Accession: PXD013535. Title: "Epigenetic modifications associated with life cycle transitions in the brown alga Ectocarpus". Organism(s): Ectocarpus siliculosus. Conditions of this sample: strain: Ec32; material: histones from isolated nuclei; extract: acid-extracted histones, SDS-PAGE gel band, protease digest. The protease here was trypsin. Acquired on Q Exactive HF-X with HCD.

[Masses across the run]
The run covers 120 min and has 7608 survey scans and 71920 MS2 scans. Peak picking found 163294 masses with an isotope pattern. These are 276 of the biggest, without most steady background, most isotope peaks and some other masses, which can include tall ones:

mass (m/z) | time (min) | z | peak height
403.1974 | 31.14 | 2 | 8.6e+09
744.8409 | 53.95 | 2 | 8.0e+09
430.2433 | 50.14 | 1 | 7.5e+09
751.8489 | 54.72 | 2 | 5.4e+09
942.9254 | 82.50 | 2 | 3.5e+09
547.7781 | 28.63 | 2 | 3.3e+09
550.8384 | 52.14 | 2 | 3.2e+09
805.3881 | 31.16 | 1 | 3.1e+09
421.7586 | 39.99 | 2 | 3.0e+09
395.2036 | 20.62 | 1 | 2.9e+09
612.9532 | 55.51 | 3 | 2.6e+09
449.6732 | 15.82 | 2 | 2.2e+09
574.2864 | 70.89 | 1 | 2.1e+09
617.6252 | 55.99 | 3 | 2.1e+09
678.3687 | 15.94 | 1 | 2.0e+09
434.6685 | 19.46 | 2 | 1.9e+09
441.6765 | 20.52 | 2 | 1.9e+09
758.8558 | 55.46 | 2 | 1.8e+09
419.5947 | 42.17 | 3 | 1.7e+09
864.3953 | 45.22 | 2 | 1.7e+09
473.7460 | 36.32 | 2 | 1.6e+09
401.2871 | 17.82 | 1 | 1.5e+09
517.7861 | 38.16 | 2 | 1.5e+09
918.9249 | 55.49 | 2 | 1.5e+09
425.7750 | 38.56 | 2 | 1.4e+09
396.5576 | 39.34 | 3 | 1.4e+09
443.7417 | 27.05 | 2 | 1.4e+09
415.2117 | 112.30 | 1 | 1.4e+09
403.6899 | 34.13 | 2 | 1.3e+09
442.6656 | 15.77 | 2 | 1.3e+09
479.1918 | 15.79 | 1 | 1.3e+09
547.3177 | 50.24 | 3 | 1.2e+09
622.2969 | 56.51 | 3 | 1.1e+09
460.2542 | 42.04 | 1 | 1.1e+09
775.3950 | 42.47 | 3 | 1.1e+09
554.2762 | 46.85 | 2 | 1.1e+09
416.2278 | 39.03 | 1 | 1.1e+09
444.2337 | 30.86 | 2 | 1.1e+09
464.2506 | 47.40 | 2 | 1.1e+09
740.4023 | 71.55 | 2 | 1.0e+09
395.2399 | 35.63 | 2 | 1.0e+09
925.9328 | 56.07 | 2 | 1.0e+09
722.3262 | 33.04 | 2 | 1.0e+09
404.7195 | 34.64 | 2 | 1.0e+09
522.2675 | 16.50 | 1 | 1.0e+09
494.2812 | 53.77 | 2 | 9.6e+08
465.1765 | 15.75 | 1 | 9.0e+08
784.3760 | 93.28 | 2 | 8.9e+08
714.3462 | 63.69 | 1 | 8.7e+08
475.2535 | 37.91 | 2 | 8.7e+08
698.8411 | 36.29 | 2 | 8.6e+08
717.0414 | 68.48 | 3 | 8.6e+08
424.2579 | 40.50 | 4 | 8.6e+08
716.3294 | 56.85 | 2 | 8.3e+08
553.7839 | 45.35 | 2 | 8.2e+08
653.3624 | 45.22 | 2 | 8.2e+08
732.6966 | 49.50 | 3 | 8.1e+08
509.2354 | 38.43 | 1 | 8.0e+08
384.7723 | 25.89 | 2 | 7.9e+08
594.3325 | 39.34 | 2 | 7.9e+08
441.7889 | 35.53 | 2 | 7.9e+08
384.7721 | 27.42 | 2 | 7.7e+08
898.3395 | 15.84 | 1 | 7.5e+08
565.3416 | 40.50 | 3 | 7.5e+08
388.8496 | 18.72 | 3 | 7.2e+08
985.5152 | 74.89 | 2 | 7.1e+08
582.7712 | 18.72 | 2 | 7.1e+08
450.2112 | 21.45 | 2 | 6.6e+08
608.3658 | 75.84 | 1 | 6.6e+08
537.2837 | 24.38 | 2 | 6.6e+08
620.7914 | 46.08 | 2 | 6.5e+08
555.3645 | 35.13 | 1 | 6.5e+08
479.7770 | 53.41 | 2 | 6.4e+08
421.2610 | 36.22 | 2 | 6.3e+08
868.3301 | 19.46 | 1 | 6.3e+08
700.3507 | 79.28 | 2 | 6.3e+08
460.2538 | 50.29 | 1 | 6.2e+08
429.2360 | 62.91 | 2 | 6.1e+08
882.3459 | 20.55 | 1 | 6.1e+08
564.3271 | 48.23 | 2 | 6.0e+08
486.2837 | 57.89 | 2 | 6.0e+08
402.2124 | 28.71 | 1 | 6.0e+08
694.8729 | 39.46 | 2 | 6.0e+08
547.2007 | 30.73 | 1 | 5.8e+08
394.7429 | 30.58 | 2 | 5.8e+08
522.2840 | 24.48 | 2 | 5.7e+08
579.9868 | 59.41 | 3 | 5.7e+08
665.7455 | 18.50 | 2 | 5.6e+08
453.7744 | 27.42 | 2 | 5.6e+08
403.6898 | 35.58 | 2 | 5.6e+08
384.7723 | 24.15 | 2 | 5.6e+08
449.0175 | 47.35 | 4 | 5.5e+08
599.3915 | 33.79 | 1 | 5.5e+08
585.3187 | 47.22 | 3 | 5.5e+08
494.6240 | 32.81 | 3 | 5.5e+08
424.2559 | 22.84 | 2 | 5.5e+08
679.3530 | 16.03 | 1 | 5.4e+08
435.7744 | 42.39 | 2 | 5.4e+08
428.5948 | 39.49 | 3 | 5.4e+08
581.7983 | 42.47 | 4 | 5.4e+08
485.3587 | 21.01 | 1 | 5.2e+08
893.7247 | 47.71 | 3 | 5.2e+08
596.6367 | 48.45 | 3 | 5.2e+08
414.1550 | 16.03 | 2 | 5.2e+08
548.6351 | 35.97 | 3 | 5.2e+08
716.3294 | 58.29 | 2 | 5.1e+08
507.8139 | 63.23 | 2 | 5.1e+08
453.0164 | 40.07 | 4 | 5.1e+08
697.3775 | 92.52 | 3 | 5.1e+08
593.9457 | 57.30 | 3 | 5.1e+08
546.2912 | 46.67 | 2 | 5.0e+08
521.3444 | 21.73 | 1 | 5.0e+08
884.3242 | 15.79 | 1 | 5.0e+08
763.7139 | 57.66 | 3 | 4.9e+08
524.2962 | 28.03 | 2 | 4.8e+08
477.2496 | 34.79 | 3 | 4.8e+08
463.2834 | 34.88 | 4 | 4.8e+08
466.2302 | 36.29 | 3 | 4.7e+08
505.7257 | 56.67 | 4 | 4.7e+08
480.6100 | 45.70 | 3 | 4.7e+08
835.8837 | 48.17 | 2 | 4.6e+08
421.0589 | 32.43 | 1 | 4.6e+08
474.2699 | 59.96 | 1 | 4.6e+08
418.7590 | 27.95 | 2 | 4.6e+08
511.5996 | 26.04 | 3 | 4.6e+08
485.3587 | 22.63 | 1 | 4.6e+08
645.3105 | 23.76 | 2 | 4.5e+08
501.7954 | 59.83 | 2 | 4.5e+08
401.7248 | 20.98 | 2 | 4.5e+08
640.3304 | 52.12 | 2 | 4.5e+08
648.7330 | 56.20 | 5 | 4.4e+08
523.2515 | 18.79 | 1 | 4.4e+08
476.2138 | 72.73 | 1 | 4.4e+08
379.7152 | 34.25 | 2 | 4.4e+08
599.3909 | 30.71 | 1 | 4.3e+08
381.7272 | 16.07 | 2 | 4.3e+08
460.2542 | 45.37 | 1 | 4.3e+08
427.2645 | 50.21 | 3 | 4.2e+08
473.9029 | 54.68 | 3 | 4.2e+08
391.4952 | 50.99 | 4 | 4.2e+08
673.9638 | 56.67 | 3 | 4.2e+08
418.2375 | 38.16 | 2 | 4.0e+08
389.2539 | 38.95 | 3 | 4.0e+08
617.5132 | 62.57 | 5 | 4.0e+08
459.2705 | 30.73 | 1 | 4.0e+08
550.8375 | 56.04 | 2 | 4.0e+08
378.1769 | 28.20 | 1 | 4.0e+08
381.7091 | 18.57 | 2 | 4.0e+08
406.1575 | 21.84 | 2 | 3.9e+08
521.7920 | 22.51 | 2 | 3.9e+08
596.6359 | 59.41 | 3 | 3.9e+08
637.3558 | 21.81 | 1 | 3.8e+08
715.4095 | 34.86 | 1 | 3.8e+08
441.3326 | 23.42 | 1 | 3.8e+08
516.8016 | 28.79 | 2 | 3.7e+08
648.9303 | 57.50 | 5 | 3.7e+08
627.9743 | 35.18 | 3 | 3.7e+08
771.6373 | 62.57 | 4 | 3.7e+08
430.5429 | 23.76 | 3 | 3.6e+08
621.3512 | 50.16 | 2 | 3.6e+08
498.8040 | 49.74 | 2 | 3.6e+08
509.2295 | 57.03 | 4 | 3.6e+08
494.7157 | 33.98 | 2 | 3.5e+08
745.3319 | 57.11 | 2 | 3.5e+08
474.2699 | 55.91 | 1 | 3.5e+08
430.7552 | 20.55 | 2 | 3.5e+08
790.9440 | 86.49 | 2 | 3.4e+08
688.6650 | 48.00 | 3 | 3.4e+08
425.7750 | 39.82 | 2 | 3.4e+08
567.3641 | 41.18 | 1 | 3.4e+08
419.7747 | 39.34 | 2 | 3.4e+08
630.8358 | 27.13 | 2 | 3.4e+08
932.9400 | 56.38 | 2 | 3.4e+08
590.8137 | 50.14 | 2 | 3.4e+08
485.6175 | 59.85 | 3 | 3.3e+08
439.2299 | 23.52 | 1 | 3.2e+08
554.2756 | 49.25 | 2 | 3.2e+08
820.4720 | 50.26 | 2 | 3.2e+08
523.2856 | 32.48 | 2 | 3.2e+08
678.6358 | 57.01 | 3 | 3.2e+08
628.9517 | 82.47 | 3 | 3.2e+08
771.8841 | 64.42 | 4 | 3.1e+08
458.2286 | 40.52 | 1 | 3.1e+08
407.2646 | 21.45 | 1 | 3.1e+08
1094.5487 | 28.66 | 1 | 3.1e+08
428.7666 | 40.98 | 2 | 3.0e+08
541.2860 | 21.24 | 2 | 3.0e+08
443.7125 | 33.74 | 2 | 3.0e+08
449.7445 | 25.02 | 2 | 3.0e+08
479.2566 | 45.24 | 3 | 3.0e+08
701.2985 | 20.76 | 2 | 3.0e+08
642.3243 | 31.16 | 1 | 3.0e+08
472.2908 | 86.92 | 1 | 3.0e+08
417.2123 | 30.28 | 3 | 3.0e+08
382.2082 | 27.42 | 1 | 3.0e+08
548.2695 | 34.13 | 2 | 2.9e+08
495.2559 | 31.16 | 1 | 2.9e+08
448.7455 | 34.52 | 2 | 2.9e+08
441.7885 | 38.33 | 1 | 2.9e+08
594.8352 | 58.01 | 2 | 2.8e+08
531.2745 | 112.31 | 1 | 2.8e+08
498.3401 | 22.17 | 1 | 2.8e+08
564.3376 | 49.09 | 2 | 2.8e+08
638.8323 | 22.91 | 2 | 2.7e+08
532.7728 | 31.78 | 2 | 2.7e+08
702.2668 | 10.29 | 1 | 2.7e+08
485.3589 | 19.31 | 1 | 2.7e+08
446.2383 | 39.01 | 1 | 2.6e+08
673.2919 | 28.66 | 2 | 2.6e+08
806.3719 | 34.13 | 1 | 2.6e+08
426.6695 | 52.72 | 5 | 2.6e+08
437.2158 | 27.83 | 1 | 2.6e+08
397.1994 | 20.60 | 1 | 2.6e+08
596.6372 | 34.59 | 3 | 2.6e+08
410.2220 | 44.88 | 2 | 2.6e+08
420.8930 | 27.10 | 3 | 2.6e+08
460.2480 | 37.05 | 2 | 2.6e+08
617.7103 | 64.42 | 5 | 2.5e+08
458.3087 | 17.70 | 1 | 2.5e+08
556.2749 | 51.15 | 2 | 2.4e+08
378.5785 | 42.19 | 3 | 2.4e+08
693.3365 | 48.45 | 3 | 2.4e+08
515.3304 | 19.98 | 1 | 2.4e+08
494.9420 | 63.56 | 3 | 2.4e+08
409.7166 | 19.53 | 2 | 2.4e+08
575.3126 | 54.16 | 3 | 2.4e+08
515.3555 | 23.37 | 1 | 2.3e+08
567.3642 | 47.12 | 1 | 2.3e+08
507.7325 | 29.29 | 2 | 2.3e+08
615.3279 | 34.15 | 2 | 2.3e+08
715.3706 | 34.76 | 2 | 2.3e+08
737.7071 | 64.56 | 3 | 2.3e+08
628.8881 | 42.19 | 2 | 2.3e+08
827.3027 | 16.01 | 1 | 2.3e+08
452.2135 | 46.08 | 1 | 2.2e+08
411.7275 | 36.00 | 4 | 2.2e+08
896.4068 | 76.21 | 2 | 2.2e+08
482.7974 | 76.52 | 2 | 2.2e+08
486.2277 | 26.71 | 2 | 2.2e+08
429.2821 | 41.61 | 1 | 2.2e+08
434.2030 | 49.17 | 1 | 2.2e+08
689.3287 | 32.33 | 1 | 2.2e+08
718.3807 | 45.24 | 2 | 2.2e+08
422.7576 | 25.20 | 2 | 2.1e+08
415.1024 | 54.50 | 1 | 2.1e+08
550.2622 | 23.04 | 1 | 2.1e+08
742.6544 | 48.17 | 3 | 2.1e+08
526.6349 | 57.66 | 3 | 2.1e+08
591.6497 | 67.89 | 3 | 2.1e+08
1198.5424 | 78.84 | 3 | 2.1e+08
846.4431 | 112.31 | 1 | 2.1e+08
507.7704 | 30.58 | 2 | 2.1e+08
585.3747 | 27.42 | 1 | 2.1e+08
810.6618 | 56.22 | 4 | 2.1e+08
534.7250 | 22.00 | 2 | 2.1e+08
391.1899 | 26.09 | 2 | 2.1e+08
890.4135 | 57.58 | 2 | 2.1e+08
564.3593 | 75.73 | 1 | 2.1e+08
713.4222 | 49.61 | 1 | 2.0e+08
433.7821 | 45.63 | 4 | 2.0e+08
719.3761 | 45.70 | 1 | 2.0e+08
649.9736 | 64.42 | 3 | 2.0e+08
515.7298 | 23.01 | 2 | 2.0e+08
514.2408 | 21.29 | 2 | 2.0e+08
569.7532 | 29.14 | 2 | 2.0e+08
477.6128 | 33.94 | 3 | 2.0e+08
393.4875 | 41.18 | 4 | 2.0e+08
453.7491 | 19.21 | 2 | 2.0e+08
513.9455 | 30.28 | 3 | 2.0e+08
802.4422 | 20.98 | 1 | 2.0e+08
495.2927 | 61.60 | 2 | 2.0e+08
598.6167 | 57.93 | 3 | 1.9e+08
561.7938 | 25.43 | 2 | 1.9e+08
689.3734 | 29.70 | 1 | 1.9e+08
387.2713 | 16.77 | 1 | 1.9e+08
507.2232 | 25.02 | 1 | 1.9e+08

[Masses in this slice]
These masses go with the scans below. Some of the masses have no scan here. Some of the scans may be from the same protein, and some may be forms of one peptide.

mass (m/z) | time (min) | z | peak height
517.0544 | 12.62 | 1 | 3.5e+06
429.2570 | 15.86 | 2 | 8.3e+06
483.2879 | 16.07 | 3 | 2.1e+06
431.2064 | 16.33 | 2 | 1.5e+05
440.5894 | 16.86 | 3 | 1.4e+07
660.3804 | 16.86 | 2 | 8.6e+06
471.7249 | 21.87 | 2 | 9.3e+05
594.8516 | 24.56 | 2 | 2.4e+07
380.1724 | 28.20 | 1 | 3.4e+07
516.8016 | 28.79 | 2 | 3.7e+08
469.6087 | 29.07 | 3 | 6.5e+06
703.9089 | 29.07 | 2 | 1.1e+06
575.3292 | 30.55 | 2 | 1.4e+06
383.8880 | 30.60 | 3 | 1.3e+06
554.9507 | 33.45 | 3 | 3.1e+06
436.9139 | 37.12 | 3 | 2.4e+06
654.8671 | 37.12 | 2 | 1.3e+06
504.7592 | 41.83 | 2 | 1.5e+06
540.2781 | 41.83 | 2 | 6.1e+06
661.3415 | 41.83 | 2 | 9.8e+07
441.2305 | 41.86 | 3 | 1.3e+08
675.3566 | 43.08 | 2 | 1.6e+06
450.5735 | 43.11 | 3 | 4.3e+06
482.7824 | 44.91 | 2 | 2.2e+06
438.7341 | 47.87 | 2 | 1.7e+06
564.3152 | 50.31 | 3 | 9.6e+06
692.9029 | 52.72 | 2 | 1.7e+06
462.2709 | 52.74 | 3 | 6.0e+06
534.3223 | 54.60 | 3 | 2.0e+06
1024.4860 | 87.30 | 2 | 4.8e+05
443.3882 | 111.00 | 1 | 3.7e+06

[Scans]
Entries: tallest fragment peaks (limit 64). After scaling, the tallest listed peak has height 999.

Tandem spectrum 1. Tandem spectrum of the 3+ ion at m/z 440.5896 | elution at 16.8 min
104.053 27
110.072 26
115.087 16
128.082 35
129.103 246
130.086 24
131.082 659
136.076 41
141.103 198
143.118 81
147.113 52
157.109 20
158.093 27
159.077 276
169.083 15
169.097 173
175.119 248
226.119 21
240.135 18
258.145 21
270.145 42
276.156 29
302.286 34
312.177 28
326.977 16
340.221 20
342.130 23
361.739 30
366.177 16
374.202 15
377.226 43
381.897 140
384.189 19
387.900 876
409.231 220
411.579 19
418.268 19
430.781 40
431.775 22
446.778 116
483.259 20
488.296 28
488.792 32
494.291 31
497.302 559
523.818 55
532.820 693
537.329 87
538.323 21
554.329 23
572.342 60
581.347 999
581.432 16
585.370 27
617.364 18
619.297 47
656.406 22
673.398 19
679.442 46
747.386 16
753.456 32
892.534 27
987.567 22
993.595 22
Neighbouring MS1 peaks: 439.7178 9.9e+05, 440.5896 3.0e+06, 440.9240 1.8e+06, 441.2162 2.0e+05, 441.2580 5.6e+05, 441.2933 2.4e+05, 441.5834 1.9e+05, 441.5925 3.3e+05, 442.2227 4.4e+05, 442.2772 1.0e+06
Peptide candidates:
1. SAPATGGVK[+14.0157]KPHR (highly likely, 95%)
From: Histone H3 (Esi_0059_0077, D7FWI7)
Identified fragments:
  175.119 y(1)
  312.177 y(2)
  409.231 y(3)
  537.329 y(4)
  679.442 y(5)
  340.221 y(5)++
  418.268 y(7)++
  446.778 y(8)++
  993.595 y(9)
  497.302 y(9)++
  532.820 y(10)++
  581.347 y(11)++
  387.900 y(11)+++
  411.579 y(12)+++
  159.077 b(2)
  157.109 y(1)-H2O
  158.093 y(1)-NH3
  488.296 y(9)-H2O++
  488.792 y(9)-NH3++
  523.818 y(10)-H2O++
  572.342 y(11)-H2O++
  131.082 a(2)
  141.103 AP-CO internal
  169.097 AP internal
  240.135 APA internal
  270.145 PAT internal
  384.189 PATGG internal
  483.259 PATGGV internal
  110.072 imm H

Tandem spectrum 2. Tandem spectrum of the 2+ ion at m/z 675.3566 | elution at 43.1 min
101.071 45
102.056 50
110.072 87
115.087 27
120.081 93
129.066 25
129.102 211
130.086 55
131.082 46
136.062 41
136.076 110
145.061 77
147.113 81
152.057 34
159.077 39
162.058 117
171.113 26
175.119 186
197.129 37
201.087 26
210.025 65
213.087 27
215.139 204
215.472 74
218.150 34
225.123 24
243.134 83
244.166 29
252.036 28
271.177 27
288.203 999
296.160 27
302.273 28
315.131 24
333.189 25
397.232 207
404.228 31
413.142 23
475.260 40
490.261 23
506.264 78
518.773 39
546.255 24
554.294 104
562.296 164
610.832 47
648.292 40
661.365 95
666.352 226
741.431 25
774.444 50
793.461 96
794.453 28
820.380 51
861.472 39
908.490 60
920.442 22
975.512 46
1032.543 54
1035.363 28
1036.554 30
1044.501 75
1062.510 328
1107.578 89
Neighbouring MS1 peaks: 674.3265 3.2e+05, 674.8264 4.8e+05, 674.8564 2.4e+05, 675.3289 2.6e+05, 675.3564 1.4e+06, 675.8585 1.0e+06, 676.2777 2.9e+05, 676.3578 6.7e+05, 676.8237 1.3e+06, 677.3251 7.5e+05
Peptide candidates:
1. EIAQDFK[+14.0157]TDLR (almost certain, 99%)
From: a variant or close relative of Histone H3 (Esi_0059_0077, D7FWI7)
Identified fragments:
  175.119 y(1)
  288.203 y(2)
  793.461 y(6)
  397.232 y(6)++
  908.490 y(7)
  1036.554 y(8)
  518.773 y(8)++
  1107.578 y(9)
  554.294 y(9)++
  610.832 y(10)++
  243.134 b(2)
  1062.510 b(9)
  271.177 y(2)-NH3
  225.123 b(2)-H2O
  296.160 b(3)-H2O
  1044.501 b(9)-H2O
  102.056 a(1)
  215.139 a(2)
  666.352 precursor-H2O++
  244.166 K[+14.0157]T internal
  315.131 AQD internal
  506.264 DFK[+14.0157]T internal
  101.071 imm Q
  120.081 imm F

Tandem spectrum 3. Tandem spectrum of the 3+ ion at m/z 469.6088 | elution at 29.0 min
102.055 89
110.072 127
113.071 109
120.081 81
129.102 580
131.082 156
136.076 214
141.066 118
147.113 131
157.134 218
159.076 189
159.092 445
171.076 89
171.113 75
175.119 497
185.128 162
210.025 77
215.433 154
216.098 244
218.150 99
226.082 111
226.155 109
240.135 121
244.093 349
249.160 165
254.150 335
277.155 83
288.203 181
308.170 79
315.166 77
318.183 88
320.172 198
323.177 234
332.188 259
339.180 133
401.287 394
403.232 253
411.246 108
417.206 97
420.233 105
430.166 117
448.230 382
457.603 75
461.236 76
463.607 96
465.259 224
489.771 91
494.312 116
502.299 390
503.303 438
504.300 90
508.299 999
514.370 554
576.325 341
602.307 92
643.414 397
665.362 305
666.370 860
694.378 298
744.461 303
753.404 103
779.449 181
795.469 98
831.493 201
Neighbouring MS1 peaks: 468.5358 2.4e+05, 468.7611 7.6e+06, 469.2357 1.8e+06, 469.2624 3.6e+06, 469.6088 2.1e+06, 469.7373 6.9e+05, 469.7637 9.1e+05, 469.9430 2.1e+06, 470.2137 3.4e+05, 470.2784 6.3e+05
Peptide candidates:
1. RYQKSTELLIR (almost certain, 99%)
From: Histone H3 (Esi_0059_0077, D7FWI7)
Identified fragments:
  175.119 y(1)
  288.203 y(2)
  401.287 y(3)
  514.370 y(4)
  643.414 y(5)
  744.461 y(6)
  831.493 y(7)
  320.172 b(2)
  448.230 b(3)
  576.325 b(4)
  323.177 b(5)-H2O++
  420.233 a(3)
  463.607 precursor-H2O+++
  102.055 imm E
  136.076 imm Y

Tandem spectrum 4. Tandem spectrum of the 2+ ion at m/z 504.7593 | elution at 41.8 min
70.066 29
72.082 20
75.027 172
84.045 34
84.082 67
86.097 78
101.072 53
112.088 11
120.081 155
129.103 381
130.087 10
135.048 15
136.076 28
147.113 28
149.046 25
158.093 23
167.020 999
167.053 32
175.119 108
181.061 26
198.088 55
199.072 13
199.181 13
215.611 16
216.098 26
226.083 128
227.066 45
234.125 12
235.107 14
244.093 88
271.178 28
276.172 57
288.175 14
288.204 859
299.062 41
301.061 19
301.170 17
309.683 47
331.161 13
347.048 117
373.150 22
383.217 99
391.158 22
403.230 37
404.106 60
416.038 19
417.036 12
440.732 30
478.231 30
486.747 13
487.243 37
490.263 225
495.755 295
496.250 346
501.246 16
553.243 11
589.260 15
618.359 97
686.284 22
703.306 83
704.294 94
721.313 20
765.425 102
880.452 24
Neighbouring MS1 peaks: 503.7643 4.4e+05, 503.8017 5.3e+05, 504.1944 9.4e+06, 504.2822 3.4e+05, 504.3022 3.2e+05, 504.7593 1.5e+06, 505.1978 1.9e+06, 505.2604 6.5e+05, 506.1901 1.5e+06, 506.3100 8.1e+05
Peptide candidates:
1. QDFKSDLR (almost certain, 99%)
From: Histone H3 (Esi_0059_0077, D7FWI7)
Identified fragments:
  175.119 y(1)
  288.204 y(2)
  403.230 y(3)
  490.263 y(4)
  618.359 y(5)
  309.683 y(5)++
  765.425 y(6)
  383.217 y(6)++
  880.452 y(7)
  440.732 y(7)++
  244.093 b(2)
  391.158 b(3)
  721.313 b(6)
  158.093 y(1)-NH3
  271.178 y(2)-NH3
  301.170 y(5)-NH3++
  226.083 b(2)-H2O
  227.066 b(2)-NH3
  373.150 b(3)-H2O
  501.246 b(4)-H2O
  589.260 b(5)-NH3
  703.306 b(6)-H2O
  704.294 b(6)-NH3
  101.072 a(1)
  216.098 a(2)
  495.755 precursor-H2O++
  496.250 precursor-NH3++
  276.172 FK internal
  331.161 KSD internal
  478.231 DFKS internal
  84.045 imm Q-NH3
  84.082 imm K-NH3
  86.097 imm L/I
  112.088 imm R-NH3
  120.081 imm F

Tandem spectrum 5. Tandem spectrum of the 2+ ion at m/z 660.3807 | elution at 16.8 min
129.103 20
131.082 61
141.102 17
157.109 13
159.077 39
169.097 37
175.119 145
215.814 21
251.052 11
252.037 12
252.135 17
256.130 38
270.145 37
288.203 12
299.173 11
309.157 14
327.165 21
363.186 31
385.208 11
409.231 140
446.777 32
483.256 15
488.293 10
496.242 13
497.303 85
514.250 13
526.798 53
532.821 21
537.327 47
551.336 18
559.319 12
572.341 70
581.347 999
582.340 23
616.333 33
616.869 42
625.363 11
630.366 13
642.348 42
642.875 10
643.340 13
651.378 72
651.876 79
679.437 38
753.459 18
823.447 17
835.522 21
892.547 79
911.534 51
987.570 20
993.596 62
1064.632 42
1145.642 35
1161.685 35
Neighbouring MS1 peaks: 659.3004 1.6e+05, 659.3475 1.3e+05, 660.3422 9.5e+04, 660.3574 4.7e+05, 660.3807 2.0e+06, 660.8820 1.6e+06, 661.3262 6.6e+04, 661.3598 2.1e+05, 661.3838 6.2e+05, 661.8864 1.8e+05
Same neutral mass as scan 1, at another charge and at about the same time. The peaks in common include scan 1's y(3), y(4), y(5), y(8)++, y(9), y(9)++, y(10)++ and y(11)++.
Peptide candidates:
1. SAPATGGVK[+14.0157]KPHR (highly likely, 85%)
2. SAPATGGVKK[+14.0157]PHR (less likely, 15%)
The site of the modification is ambiguous.
From: Histone H3 (Esi_0059_0077, D7FWI7)
Identified fragments for the leading candidate:
  175.119 y(1)
  409.231 y(3)
  537.327 y(4)
  679.437 y(5)
  835.522 y(7)
  892.547 y(8)
  446.777 y(8)++
  993.596 y(9)
  497.303 y(9)++
  1064.632 y(10)
  532.821 y(10)++
  1161.685 y(11)
  581.347 y(11)++
  616.869 y(12)++
  159.077 b(2)
  256.130 b(3)
  327.165 b(4)
  911.534 b(10)
  1145.642 b(12)
  157.109 y(1)-H2O
  488.293 y(9)-H2O++
  572.341 y(11)-H2O++
  309.157 b(4)-H2O
  131.082 a(2)
  299.173 a(4)
  651.378 precursor-H2O++
  141.102 AP-CO internal
  169.097 AP internal
  252.135 PAT-H2O internal
  270.145 PAT internal
  483.256 PATGGV internal
  651.876 precursor-H2O++ isotope

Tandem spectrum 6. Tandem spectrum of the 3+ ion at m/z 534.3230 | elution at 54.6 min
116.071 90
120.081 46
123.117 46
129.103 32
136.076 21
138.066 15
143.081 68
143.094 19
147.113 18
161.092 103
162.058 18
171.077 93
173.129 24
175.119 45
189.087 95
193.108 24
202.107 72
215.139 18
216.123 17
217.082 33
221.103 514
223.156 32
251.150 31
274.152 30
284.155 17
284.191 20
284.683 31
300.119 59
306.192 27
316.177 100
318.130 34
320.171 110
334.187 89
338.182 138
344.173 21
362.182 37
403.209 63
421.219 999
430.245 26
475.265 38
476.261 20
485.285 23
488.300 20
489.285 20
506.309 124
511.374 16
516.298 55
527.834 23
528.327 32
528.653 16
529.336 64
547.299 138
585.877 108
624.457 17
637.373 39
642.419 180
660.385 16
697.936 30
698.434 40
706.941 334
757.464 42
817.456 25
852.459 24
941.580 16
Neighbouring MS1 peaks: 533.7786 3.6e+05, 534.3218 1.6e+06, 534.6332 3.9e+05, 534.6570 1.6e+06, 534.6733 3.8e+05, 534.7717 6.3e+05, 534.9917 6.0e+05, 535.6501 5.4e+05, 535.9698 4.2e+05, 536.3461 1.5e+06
Peptide candidates:
1. STELLIRKLPFQR (almost certain, 99%)
From: Histone H3 (Esi_0059_0077, D7FWI7)
Identified fragments:
  175.119 y(1)
  547.299 y(4)
  274.152 y(4)++
  660.385 y(5)
  529.336 y(8)++
  585.877 y(9)++
  642.419 y(10)++
  706.941 y(11)++
  757.464 y(12)++
  189.087 b(2)
  318.130 b(3)
  941.580 b(8)
  527.834 b(9)++
  697.936 y(11)-H2O++
  698.434 y(11)-NH3++
  171.077 b(2)-H2O
  300.119 b(3)-H2O
  161.092 a(2)
  511.374 LIRK internal
  120.081 imm F

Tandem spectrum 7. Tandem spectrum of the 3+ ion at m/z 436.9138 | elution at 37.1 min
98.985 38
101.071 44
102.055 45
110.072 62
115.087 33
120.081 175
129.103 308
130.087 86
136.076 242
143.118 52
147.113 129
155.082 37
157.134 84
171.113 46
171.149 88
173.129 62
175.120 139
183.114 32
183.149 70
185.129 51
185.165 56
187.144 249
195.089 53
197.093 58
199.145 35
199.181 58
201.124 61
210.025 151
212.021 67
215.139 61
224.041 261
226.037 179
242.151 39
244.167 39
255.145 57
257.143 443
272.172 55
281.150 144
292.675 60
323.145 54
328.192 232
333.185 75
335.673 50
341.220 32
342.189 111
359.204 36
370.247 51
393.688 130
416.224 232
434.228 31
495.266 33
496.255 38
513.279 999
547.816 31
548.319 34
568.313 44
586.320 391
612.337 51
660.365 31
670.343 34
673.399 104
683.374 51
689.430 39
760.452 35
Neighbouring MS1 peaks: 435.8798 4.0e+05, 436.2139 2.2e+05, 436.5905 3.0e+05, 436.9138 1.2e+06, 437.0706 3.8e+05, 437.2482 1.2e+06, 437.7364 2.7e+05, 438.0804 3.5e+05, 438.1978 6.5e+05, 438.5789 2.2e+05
Peptide candidates:
1. TDKGLAPIPGSPR (almost certain, 99%)
From: fructose-bisphosphate aldolase (FBA1, D7G0N7)
Identified fragments:
  175.120 y(1)
  272.172 y(2)
  359.204 y(3)
  416.224 y(4)
  513.279 y(5)
  257.143 y(5)++
  586.320 b(6)
  683.374 b(7)
  342.189 b(7)++
  255.145 y(2)-NH3
  495.266 y(5)-H2O
  496.255 y(5)-NH3
  568.313 b(6)-H2O
  333.185 b(7)-H2O++
  242.151 GLA internal
  370.247 KGLA internal

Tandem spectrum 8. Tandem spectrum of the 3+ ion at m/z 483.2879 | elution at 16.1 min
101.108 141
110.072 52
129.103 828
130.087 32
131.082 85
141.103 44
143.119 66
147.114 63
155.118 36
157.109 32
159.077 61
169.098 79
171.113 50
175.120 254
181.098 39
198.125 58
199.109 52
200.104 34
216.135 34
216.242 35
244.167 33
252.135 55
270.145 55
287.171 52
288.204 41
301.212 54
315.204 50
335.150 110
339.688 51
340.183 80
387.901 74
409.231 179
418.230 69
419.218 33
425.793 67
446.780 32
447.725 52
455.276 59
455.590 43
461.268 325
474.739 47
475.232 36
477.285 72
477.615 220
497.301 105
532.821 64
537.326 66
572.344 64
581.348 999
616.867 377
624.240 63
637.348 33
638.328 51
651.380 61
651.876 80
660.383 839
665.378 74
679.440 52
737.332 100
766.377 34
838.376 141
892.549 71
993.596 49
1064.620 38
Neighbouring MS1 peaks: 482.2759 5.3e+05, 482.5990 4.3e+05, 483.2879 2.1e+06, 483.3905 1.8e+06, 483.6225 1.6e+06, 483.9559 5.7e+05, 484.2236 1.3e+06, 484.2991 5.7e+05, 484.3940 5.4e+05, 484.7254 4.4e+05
Relative to scan 1, this peptide measures about 128.09 Da heavier. The peaks in common include scan 1's y(4), y(5), y(8)++, y(9), y(9)++, y(10)++, y(11)++ and y(11)+++. Moved by the same mass: that scan's b(2) to 287.171 (b(3) here).
Peptide candidates:
1. KSAPATGGVK[+14.0157]KPHR (highly likely, 95%)
From: Histone H3 (Esi_0059_0077, D7FWI7)
Identified fragments:
  175.120 y(1)
  409.231 y(3)
  537.326 y(4)
  679.440 y(5)
  892.549 y(8)
  446.780 y(8)++
  993.596 y(9)
  497.301 y(9)++
  532.821 y(10)++
  581.348 y(11)++
  387.901 y(11)+++
  616.867 y(12)++
  660.383 y(13)++
  216.135 b(2)
  287.171 b(3)
  157.109 y(1)-H2O
  572.344 y(11)-H2O++
  651.380 y(13)-H2O++
  651.876 y(13)-NH3++
  198.125 b(2)-H2O
  199.109 b(2)-NH3
  270.145 b(3)-NH3
  101.108 a(1)
  477.285 precursor-H2O+++
  477.615 precursor-NH3+++
  131.082 SA-CO internal
  141.103 AP-CO internal
  159.077 SA internal
  169.098 AP internal
  110.072 imm H

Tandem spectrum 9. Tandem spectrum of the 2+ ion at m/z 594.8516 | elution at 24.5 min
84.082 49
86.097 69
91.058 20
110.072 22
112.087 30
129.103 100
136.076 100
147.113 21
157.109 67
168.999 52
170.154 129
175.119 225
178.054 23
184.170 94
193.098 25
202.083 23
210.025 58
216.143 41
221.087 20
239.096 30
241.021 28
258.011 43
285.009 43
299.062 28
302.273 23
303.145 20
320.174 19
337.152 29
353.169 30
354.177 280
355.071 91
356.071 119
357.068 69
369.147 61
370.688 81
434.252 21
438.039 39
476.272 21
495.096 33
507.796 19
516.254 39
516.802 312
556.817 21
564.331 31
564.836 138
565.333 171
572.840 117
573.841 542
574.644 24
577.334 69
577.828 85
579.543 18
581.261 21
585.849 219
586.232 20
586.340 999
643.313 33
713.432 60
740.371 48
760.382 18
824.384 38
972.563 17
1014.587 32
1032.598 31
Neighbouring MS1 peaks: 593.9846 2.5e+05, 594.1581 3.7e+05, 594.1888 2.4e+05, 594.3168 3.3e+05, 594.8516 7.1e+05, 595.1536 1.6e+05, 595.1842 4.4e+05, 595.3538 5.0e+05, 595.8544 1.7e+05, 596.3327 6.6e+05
Peptide candidates: not identified

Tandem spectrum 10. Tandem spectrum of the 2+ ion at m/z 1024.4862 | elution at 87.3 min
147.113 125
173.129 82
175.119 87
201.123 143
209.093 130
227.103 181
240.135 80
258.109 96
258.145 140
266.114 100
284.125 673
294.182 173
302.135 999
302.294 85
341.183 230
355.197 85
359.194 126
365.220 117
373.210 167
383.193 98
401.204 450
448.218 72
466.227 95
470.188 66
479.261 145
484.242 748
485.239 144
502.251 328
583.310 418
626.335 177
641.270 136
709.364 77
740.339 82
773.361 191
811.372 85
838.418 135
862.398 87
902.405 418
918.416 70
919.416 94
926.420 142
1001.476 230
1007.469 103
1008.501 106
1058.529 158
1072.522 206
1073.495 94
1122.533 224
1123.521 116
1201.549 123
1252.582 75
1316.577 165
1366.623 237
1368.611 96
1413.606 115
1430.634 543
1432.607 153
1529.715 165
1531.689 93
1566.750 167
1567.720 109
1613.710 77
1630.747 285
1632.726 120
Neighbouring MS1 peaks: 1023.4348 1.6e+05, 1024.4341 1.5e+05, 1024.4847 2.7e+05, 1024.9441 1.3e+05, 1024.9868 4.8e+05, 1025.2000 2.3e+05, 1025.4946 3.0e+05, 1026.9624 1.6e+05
Peptide candidates: no peptide assigned

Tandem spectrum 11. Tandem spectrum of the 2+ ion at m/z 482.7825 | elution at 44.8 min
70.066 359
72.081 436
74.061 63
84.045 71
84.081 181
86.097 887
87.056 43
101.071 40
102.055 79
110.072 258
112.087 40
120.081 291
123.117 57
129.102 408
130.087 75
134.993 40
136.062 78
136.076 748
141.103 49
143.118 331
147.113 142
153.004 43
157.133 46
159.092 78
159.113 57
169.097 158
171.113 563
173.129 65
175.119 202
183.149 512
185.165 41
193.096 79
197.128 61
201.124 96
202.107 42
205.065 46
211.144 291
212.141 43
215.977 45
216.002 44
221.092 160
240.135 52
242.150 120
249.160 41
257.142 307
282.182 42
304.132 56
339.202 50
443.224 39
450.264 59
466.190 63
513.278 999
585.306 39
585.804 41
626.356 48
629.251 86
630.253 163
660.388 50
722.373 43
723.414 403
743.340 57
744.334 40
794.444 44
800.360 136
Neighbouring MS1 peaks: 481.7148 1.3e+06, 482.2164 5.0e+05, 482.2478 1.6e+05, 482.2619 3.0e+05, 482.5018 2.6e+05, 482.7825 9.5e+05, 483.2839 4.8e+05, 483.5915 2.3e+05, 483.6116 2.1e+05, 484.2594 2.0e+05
Relative to scan 7, this peptide measures about 344.17 Da lighter. The peaks in common include that scan's y(1), y(5) and y(5)++. Shifted by that mass: that scan's b(6) to 242.150 (b(3) here), b(7) to 339.202 (b(4) here).
Peptide candidates:
1. GLAPIPGSPR (almost certain, 99%)
From: fructose-bisphosphate aldolase (FBA1, D7G0N7)
Identified fragments:
  175.119 y(1)
  513.278 y(5)
  257.142 y(5)++
  626.356 y(6)
  723.414 y(7)
  794.444 y(8)
  171.113 b(2)
  242.150 b(3)
  339.202 b(4)
  143.118 a(2)
  141.103 AP-CO internal
  169.097 AP internal
  183.149 PI-CO internal
  211.144 PI internal
  282.182 LAP internal
  70.066 imm P
  86.097 imm L/I
  112.087 imm R-NH3

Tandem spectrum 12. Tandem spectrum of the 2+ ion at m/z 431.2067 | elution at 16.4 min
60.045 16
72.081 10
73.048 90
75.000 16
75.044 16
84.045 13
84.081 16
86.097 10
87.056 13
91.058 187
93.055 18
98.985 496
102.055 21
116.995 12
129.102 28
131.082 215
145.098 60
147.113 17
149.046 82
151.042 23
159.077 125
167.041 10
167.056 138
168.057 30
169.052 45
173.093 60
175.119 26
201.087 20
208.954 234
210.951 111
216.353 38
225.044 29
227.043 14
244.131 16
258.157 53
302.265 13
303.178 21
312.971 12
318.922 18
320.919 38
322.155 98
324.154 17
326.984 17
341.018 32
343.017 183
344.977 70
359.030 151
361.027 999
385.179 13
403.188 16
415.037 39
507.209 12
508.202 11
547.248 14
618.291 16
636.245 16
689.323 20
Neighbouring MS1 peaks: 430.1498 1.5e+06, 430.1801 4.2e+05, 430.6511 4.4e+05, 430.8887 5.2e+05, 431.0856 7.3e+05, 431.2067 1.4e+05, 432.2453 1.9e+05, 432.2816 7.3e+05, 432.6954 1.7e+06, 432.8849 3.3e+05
Peptide candidates:
1. TAAAEDAGR (highly likely, 90%)
From: fructose-bisphosphate aldolase (FBA1, D7G0N7)
Identified fragments:
  175.119 y(1)
  303.178 y(3)
  547.248 y(5)
  618.291 y(6)
  689.323 y(7)
  173.093 b(2)
  244.131 b(3)
  145.098 a(2)
  84.045 imm E-H2O
  102.055 imm E

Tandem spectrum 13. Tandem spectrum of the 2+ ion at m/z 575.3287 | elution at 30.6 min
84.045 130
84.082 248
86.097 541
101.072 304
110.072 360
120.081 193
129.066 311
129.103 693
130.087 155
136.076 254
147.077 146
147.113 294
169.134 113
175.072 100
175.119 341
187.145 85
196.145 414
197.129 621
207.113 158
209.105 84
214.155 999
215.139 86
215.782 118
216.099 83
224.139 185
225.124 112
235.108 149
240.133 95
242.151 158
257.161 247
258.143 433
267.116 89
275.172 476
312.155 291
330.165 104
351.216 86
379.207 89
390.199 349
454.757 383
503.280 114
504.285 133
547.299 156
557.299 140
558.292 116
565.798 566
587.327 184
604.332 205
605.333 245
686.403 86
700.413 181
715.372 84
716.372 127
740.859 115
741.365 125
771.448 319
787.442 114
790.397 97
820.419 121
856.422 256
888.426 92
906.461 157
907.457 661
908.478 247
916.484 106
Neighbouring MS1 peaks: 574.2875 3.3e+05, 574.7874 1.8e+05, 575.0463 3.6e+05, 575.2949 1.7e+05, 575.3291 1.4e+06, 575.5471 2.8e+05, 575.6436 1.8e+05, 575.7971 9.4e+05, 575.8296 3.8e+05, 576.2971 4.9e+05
Peptide candidates:
1. GAIHANAVGLAR (highly likely, 90%)
From: fructose-bisphosphate aldolase (FBA1, D7G0N7)
Identified fragments:
  175.119 y(1)
  700.413 y(7)
  771.448 y(8)
  454.757 y(9)++
  129.066 b(2)
  242.151 b(3)
  379.207 b(4)
  224.139 b(3)-H2O
  101.072 a(2)
  214.155 a(3)
  351.216 a(4)
  86.097 imm L/I
  110.072 imm H

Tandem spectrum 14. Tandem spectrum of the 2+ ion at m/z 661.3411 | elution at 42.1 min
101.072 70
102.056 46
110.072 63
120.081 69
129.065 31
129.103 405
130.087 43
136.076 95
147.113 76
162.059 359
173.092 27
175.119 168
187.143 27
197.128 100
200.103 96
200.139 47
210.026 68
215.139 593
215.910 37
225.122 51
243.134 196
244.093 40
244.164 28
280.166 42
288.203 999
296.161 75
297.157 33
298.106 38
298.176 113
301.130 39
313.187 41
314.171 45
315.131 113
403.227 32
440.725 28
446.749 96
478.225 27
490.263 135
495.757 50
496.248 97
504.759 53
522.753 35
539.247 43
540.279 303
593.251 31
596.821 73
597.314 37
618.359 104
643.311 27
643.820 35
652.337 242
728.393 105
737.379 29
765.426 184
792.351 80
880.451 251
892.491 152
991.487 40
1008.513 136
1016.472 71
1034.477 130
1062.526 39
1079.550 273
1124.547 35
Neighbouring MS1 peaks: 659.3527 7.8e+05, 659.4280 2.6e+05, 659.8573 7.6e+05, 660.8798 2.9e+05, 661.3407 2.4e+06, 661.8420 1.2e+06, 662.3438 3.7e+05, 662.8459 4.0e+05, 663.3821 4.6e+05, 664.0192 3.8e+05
Compared with scan 4, this peptide measures about 313.16 Da heavier. The two peak together, so the shorter may have broken off the longer in the ion source. Shared peaks include that scan's y(1), y(2), y(3), y(4), y(5), y(6) and y(7). Moved by the same mass: scan 4's b(6) to 1034.477 (b(9) here).
Peptide candidates:
1. EIAQDFKSDLR (almost certain, 99%)
From: Histone H3 (Esi_0059_0077, D7FWI7)
Identified fragments:
  175.119 y(1)
  288.203 y(2)
  403.227 y(3)
  490.263 y(4)
  618.359 y(5)
  765.426 y(6)
  880.451 y(7)
  1008.513 y(8)
  504.759 y(8)++
  1079.550 y(9)
  540.279 y(9)++
  596.821 y(10)++
  243.134 b(2)
  314.171 b(3)
  1034.477 b(9)
  991.487 y(8)-NH3
  495.757 y(8)-H2O++
  496.248 y(8)-NH3++
  1062.526 y(9)-NH3
  225.122 b(2)-H2O
  296.161 b(3)-H2O
  539.247 b(5)-H2O
  1016.472 b(9)-H2O
  102.056 a(1)
  215.139 a(2)
  652.337 precursor-H2O++
  200.103 AQ internal
  244.093 QD internal
  313.187 IAQ internal
  315.131 AQD internal
  101.072 imm Q
  120.081 imm F

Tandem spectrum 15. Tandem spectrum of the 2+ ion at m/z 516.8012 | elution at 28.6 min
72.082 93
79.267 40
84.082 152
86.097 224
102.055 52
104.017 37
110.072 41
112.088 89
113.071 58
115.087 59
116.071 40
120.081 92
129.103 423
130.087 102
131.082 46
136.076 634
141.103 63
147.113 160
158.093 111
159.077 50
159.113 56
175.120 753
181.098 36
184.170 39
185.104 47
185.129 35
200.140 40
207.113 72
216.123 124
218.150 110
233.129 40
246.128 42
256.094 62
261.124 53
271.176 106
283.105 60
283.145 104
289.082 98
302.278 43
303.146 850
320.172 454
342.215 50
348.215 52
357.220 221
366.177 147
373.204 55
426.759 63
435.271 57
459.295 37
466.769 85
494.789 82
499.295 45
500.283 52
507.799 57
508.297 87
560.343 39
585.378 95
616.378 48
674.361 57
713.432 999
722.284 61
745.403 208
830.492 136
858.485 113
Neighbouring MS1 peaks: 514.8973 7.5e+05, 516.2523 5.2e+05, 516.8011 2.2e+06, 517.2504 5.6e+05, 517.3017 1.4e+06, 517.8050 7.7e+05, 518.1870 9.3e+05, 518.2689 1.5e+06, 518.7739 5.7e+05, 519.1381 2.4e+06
Peptide candidates:
1. YRPGTVALR (almost certain, 99%)
From: Histone H3 (Esi_0059_0077, D7FWI7)
Identified fragments:
  175.120 y(1)
  616.378 y(6)
  713.432 y(7)
  357.220 y(7)++
  435.271 y(8)++
  320.172 b(2)
  674.361 b(6)
  745.403 b(7)
  373.204 b(7)++
  858.485 b(8)
  158.093 y(1)-NH3
  271.176 y(2)-NH3
  342.215 y(3)-NH3
  348.215 y(7)-H2O++
  426.759 y(8)-NH3++
  303.146 b(2)-NH3
  830.492 a(8)
  507.799 precursor-H2O++
  131.082 GT-CO internal
  159.077 GT internal
  185.129 AL internal
  72.082 imm V
  86.097 imm L/I
  112.088 imm R-NH3
  136.076 imm Y

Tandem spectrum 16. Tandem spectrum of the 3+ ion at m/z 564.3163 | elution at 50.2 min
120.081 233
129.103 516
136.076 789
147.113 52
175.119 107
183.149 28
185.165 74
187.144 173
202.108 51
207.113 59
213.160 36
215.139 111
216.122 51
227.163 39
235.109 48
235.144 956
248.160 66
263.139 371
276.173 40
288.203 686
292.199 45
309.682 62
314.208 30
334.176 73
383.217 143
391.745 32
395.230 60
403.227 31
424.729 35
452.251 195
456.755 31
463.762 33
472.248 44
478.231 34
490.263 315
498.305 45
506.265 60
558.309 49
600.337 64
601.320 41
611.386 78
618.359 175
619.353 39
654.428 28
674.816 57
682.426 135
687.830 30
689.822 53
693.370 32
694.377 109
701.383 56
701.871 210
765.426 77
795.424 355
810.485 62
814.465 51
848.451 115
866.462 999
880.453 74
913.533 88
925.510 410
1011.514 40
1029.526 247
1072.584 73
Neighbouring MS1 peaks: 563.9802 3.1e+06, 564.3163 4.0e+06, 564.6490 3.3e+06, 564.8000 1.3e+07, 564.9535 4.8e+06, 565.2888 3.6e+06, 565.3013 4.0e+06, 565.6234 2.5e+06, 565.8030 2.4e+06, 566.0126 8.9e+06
Peptide candidates:
1. LVREIAQDFKSDLR via the M+1 peak (almost certain, 99%)
From: Histone H3 (Esi_0059_0077, D7FWI7)
Identified fragments:
  175.119 y(1)
  288.203 y(2)
  403.227 y(3)
  490.263 y(4)
  618.359 y(5)
  309.682 y(5)++
  765.426 y(6)
  383.217 y(6)++
  880.453 y(7)
  213.160 b(2)
  498.305 b(4)
  611.386 b(5)
  682.426 b(6)
  810.485 b(7)
  925.510 b(8)
  1072.584 b(9)
  701.871 b(12)++
  472.248 y(4)-H2O
  185.165 a(2)
  654.428 a(6)
  558.309 precursor-NH3+++
  478.231 DFKS internal
  120.081 imm F

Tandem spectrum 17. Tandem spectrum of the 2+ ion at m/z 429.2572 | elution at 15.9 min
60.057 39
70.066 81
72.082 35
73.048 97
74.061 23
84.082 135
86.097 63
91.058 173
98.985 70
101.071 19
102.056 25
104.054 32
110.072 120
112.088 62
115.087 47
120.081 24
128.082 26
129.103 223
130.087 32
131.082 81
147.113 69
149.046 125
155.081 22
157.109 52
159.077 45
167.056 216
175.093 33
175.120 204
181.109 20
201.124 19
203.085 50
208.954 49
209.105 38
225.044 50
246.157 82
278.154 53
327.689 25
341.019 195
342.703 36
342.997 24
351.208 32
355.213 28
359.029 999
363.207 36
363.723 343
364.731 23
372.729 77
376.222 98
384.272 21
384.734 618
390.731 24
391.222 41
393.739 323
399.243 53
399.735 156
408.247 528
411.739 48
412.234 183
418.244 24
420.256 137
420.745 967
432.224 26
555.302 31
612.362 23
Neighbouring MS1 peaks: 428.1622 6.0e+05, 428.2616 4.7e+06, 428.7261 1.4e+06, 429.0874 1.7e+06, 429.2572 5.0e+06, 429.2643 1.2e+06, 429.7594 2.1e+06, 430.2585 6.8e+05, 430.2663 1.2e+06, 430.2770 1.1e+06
Peptide candidates:
1. RIRGERA (highly likely, 90%)
From: a variant or close relative of Histone H3 (Esi_0059_0077, D7FWI7)
Identified fragments:
  246.157 y(2)
  432.224 y(4)
  351.208 y(6)++
  612.362 b(5)
  384.734 b(6)++
  376.222 b(6)-NH3++
  420.256 precursor-H2O++
  420.745 precursor-NH3++
  86.097 imm L/I
  102.056 imm E
  112.088 imm R-NH3

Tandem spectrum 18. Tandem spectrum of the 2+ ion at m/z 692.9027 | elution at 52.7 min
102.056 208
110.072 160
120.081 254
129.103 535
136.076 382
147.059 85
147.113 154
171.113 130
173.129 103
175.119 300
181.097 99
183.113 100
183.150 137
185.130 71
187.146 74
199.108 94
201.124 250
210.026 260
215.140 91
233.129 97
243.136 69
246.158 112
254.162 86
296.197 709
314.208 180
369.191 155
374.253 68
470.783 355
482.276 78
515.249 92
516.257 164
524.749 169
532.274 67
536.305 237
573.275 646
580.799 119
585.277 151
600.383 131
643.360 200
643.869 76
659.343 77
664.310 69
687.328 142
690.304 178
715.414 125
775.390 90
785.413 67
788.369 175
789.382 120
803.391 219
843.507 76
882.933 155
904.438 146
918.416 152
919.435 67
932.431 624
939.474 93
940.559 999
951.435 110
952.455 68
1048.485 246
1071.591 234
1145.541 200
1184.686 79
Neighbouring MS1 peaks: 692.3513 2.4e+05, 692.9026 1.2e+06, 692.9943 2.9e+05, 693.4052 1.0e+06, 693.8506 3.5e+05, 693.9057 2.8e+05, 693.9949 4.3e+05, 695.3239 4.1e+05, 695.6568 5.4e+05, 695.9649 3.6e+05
Peptide candidates:
1. VTIMPKDIQLAR (almost certain, 99%)
From: Histone H3 (Esi_0059_0077, D7FWI7)
Identified fragments:
  175.119 y(1)
  246.158 y(2)
  600.383 y(5)
  715.414 y(6)
  843.507 y(7)
  940.559 y(8)
  470.783 y(8)++
  1071.591 y(9)
  536.305 y(9)++
  1184.686 y(10)
  201.124 b(2)
  314.208 b(3)
  183.113 b(2)-H2O
  296.197 b(3)-H2O
  173.129 a(2)

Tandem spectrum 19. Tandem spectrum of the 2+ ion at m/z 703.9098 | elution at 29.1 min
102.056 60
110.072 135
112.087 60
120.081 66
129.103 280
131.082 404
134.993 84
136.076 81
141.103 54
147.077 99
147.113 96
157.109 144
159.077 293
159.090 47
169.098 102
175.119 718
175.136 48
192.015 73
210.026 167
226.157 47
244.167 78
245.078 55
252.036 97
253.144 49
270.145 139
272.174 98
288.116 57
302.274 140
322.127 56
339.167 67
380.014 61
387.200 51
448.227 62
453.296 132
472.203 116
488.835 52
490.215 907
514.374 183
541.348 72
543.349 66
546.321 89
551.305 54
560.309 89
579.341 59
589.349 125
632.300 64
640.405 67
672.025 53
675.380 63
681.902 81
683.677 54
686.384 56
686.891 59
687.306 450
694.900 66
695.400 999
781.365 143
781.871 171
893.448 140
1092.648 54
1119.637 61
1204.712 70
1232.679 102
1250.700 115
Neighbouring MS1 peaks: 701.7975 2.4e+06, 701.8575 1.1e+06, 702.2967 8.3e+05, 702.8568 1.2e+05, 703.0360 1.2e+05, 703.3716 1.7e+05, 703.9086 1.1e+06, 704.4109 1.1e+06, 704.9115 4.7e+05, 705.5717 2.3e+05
Same neutral mass as scan 3, in a different charge state and at about the same time. Recurring here: scan 3's b(3), y(1) and y(4).
Peptide candidates:
1. RYQKSTELLIR (highly likely, 95%)
From: Histone H3 (Esi_0059_0077, D7FWI7)
Identified fragments:
  175.119 y(1)
  514.374 y(4)
  1250.700 y(10)
  448.227 b(3)
  893.448 b(7)
  1119.637 b(9)
  560.309 b(9)++
  1232.679 b(10)
  157.109 y(1)-H2O
  551.305 b(9)-H2O++
  694.900 precursor-H2O++
  695.400 precursor-NH3++
  102.056 imm E
  112.087 imm R-NH3
  136.076 imm Y

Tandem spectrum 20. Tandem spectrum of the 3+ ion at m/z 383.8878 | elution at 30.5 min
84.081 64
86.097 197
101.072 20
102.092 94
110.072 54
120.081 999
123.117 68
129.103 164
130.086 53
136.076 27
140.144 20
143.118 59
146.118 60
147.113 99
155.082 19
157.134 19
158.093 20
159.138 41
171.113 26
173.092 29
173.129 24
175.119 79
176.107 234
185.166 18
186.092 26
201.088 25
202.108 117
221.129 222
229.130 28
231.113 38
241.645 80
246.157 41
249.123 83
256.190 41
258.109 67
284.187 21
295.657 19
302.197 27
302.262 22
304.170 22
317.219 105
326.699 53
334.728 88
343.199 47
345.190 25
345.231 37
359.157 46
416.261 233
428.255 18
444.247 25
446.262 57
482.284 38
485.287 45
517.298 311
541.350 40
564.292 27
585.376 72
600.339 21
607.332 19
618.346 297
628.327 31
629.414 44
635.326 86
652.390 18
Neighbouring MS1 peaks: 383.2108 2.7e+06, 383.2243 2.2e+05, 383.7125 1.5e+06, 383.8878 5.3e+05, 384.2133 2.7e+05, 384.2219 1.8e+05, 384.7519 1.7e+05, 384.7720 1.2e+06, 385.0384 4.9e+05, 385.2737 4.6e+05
Peptide candidates:
1. GAIHANAVGLAR (highly likely, 90%)
From: fructose-bisphosphate aldolase (FBA1, D7G0N7)
Identified fragments:
  175.119 y(1)
  246.157 y(2)
  416.261 y(4)
  564.292 b(6)
  635.326 b(7)
  158.093 y(1)-NH3
  229.130 y(2)-NH3
  101.072 a(2)
  607.332 a(7)
  86.097 imm L/I
  110.072 imm H

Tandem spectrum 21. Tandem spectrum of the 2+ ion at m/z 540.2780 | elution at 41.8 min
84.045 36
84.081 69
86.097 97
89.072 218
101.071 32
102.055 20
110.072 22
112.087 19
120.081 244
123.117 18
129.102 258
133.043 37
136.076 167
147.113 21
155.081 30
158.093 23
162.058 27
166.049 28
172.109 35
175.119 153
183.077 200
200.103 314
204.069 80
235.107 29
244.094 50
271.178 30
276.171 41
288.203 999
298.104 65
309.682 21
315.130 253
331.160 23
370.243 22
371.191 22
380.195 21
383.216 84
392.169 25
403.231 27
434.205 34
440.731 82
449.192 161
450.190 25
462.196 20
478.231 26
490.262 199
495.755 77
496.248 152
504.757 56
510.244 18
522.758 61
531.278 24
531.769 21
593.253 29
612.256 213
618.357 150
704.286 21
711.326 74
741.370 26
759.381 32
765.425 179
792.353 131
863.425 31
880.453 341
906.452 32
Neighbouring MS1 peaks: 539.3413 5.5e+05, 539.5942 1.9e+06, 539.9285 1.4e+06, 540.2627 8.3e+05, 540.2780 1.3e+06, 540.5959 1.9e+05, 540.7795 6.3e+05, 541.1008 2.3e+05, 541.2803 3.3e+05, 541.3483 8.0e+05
Compared with scan 4, the neutral mass is about 71.04 Da heavier. The two peak together, so the shorter may have broken off the longer in the ion source. The peaks in common include that scan's y(3), y(4), y(5), y(5)++, y(6), y(6)++, y(7) and y(7)++. Shifted by that mass: scan 4's b(2) to 315.130 (b(3) here), b(3) to 462.196 (b(4) here), b(6) to 792.353 (b(7) here).
Peptide candidates:
1. AQDFKSDLR (almost certain, 99%)
From: Histone H3 (Esi_0059_0077, D7FWI7)
Identified fragments:
  175.119 y(1)
  288.203 y(2)
  403.231 y(3)
  490.262 y(4)
  618.357 y(5)
  309.682 y(5)++
  765.425 y(6)
  383.216 y(6)++
  880.453 y(7)
  440.731 y(7)++
  504.757 y(8)++
  200.103 b(2)
  315.130 b(3)
  462.196 b(4)
  792.353 b(7)
  158.093 y(1)-NH3
  271.178 y(2)-NH3
  863.425 y(7)-NH3
  495.755 y(8)-H2O++
  496.248 y(8)-NH3++
  183.077 b(2)-NH3
  298.104 b(3)-NH3
  172.109 a(2)
  434.205 a(4)
  531.769 precursor-NH3++
  244.094 QD internal
  276.171 FK internal
  331.160 KSD internal
  478.231 DFKS internal
  84.045 imm Q-NH3
  84.081 imm K-NH3
  86.097 imm L/I
  101.071 imm Q
  112.087 imm R-NH3
  120.081 imm F

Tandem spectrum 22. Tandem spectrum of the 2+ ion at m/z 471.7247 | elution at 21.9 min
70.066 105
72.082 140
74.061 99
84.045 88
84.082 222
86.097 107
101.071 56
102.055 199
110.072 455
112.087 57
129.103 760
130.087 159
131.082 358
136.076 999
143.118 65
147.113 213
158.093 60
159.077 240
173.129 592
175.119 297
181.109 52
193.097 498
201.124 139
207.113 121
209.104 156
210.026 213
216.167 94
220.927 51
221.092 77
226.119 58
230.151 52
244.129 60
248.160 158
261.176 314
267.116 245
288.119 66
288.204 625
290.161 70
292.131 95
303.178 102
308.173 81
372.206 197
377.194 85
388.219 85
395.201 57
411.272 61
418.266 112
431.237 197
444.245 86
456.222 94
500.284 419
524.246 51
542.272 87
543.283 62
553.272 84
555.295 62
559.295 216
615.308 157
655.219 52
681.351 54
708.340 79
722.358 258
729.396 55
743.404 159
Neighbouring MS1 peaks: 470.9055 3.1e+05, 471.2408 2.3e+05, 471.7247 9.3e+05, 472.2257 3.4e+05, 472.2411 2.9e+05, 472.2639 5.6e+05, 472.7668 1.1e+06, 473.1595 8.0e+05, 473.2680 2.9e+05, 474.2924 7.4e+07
Peptide candidates:
1. GYYQQGAR (almost certain, 98%)
From: fructose-bisphosphate aldolase (FBA1, D7G0N7)
Identified fragments:
  175.119 y(1)
  303.178 y(3)
  431.237 y(4)
  559.295 y(5)
  722.358 y(6)
  221.092 b(2)
  158.093 y(1)-NH3
  542.272 y(5)-NH3
  193.097 a(2)
  84.045 imm Q-NH3
  101.071 imm Q
  112.087 imm R-NH3
  136.076 imm Y

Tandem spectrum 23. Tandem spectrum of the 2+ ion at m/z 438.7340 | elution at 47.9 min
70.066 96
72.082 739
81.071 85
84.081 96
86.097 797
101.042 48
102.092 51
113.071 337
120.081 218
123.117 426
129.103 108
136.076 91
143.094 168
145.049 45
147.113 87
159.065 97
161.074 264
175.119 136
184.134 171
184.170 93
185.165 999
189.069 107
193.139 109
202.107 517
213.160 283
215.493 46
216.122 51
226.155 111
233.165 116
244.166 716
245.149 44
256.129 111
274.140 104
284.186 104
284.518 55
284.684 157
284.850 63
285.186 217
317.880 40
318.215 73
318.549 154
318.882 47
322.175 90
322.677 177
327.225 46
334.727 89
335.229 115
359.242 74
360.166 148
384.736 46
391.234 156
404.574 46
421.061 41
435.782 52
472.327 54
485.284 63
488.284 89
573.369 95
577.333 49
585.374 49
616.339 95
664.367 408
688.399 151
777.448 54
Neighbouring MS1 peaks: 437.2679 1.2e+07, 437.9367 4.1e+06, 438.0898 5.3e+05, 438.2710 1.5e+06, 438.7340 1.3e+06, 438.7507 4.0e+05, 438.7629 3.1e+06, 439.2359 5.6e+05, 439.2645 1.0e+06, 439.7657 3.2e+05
Peptide candidates:
1. GMDTLLAR (almost certain, 98%)
From: fructose-bisphosphate aldolase (FBA1, D7G0N7)
Identified fragments:
  175.119 y(1)
  359.242 y(3)
  472.327 y(4)
  573.369 y(5)
  688.399 y(6)
  189.069 b(2)
  161.074 a(2)
  86.097 imm L/I
Likely interfering peptide: VLSSVFPK [z=2] - y(1) 147.113, b(2) 213.160, y(2) 244.166, y(3) 391.234, y(5) 577.333, y(6) 664.367, y(7) 777.448

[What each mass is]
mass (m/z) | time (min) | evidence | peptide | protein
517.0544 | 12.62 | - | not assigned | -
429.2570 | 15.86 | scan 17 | RIRGERA | a variant or close relative of Histone H3 (D7FWI7)
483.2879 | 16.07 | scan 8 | KSAPATGGVK[+14.0157]KPHR | Histone H3 (D7FWI7)
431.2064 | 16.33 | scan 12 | TAAAEDAGR | FBA1
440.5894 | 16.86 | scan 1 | SAPATGGVK[+14.0157]KPHR | Histone H3 (D7FWI7)
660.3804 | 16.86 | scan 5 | SAPATGGVK[+14.0157]KPHR (site uncertain) | Histone H3 (D7FWI7)
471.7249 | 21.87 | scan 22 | GYYQQGAR | FBA1
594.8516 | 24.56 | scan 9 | not assigned | -
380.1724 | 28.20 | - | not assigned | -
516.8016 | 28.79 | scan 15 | YRPGTVALR | Histone H3 (D7FWI7)
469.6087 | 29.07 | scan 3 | RYQKSTELLIR | Histone H3 (D7FWI7)
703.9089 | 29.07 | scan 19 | RYQKSTELLIR | Histone H3 (D7FWI7)
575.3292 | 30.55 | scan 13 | GAIHANAVGLAR | FBA1
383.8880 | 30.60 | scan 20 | GAIHANAVGLAR | FBA1
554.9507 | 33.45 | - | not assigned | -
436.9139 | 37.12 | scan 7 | TDKGLAPIPGSPR | FBA1
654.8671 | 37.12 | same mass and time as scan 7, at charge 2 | TDKGLAPIPGSPR | FBA1
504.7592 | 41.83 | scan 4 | QDFKSDLR | Histone H3 (D7FWI7)
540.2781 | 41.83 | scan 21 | AQDFKSDLR | Histone H3 (D7FWI7)
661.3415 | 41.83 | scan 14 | EIAQDFKSDLR | Histone H3 (D7FWI7)
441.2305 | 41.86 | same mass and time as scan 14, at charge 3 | EIAQDFKSDLR | Histone H3 (D7FWI7)
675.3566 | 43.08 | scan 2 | EIAQDFK[+14.0157]TDLR | a variant or close relative of Histone H3 (D7FWI7)
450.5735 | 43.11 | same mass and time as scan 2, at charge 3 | EIAQDFK[+14.0157]TDLR | a variant or close relative of Histone H3 (D7FWI7)
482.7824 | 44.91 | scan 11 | GLAPIPGSPR | FBA1
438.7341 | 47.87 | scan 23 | GMDTLLAR | FBA1
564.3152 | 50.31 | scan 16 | LVREIAQDFKSDLR via the M+1 peak | Histone H3 (D7FWI7)
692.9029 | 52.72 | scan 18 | VTIMPKDIQLAR | Histone H3 (D7FWI7)
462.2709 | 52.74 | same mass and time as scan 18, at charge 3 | VTIMPKDIQLAR | Histone H3 (D7FWI7)
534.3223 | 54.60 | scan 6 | STELLIRKLPFQR | Histone H3 (D7FWI7)
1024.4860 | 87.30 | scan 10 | not assigned | -
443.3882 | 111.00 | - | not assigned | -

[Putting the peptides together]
- Scans 1, 2, 3, 4, 5, 6, 8, 14, 15, 16, 17, 18, 19 and 21: 12 peptides of Histone H3 (Esi_0059_0077, D7FWI7) or of its close relatives.
- Scans 7, 11, 12, 13, 20, 22 and 23: 6 peptides of fructose-bisphosphate aldolase (FBA1, D7G0N7). These scans cover residues 114-126, 132-139, 142-149, 169-180 and 298-306 of its 380 residues.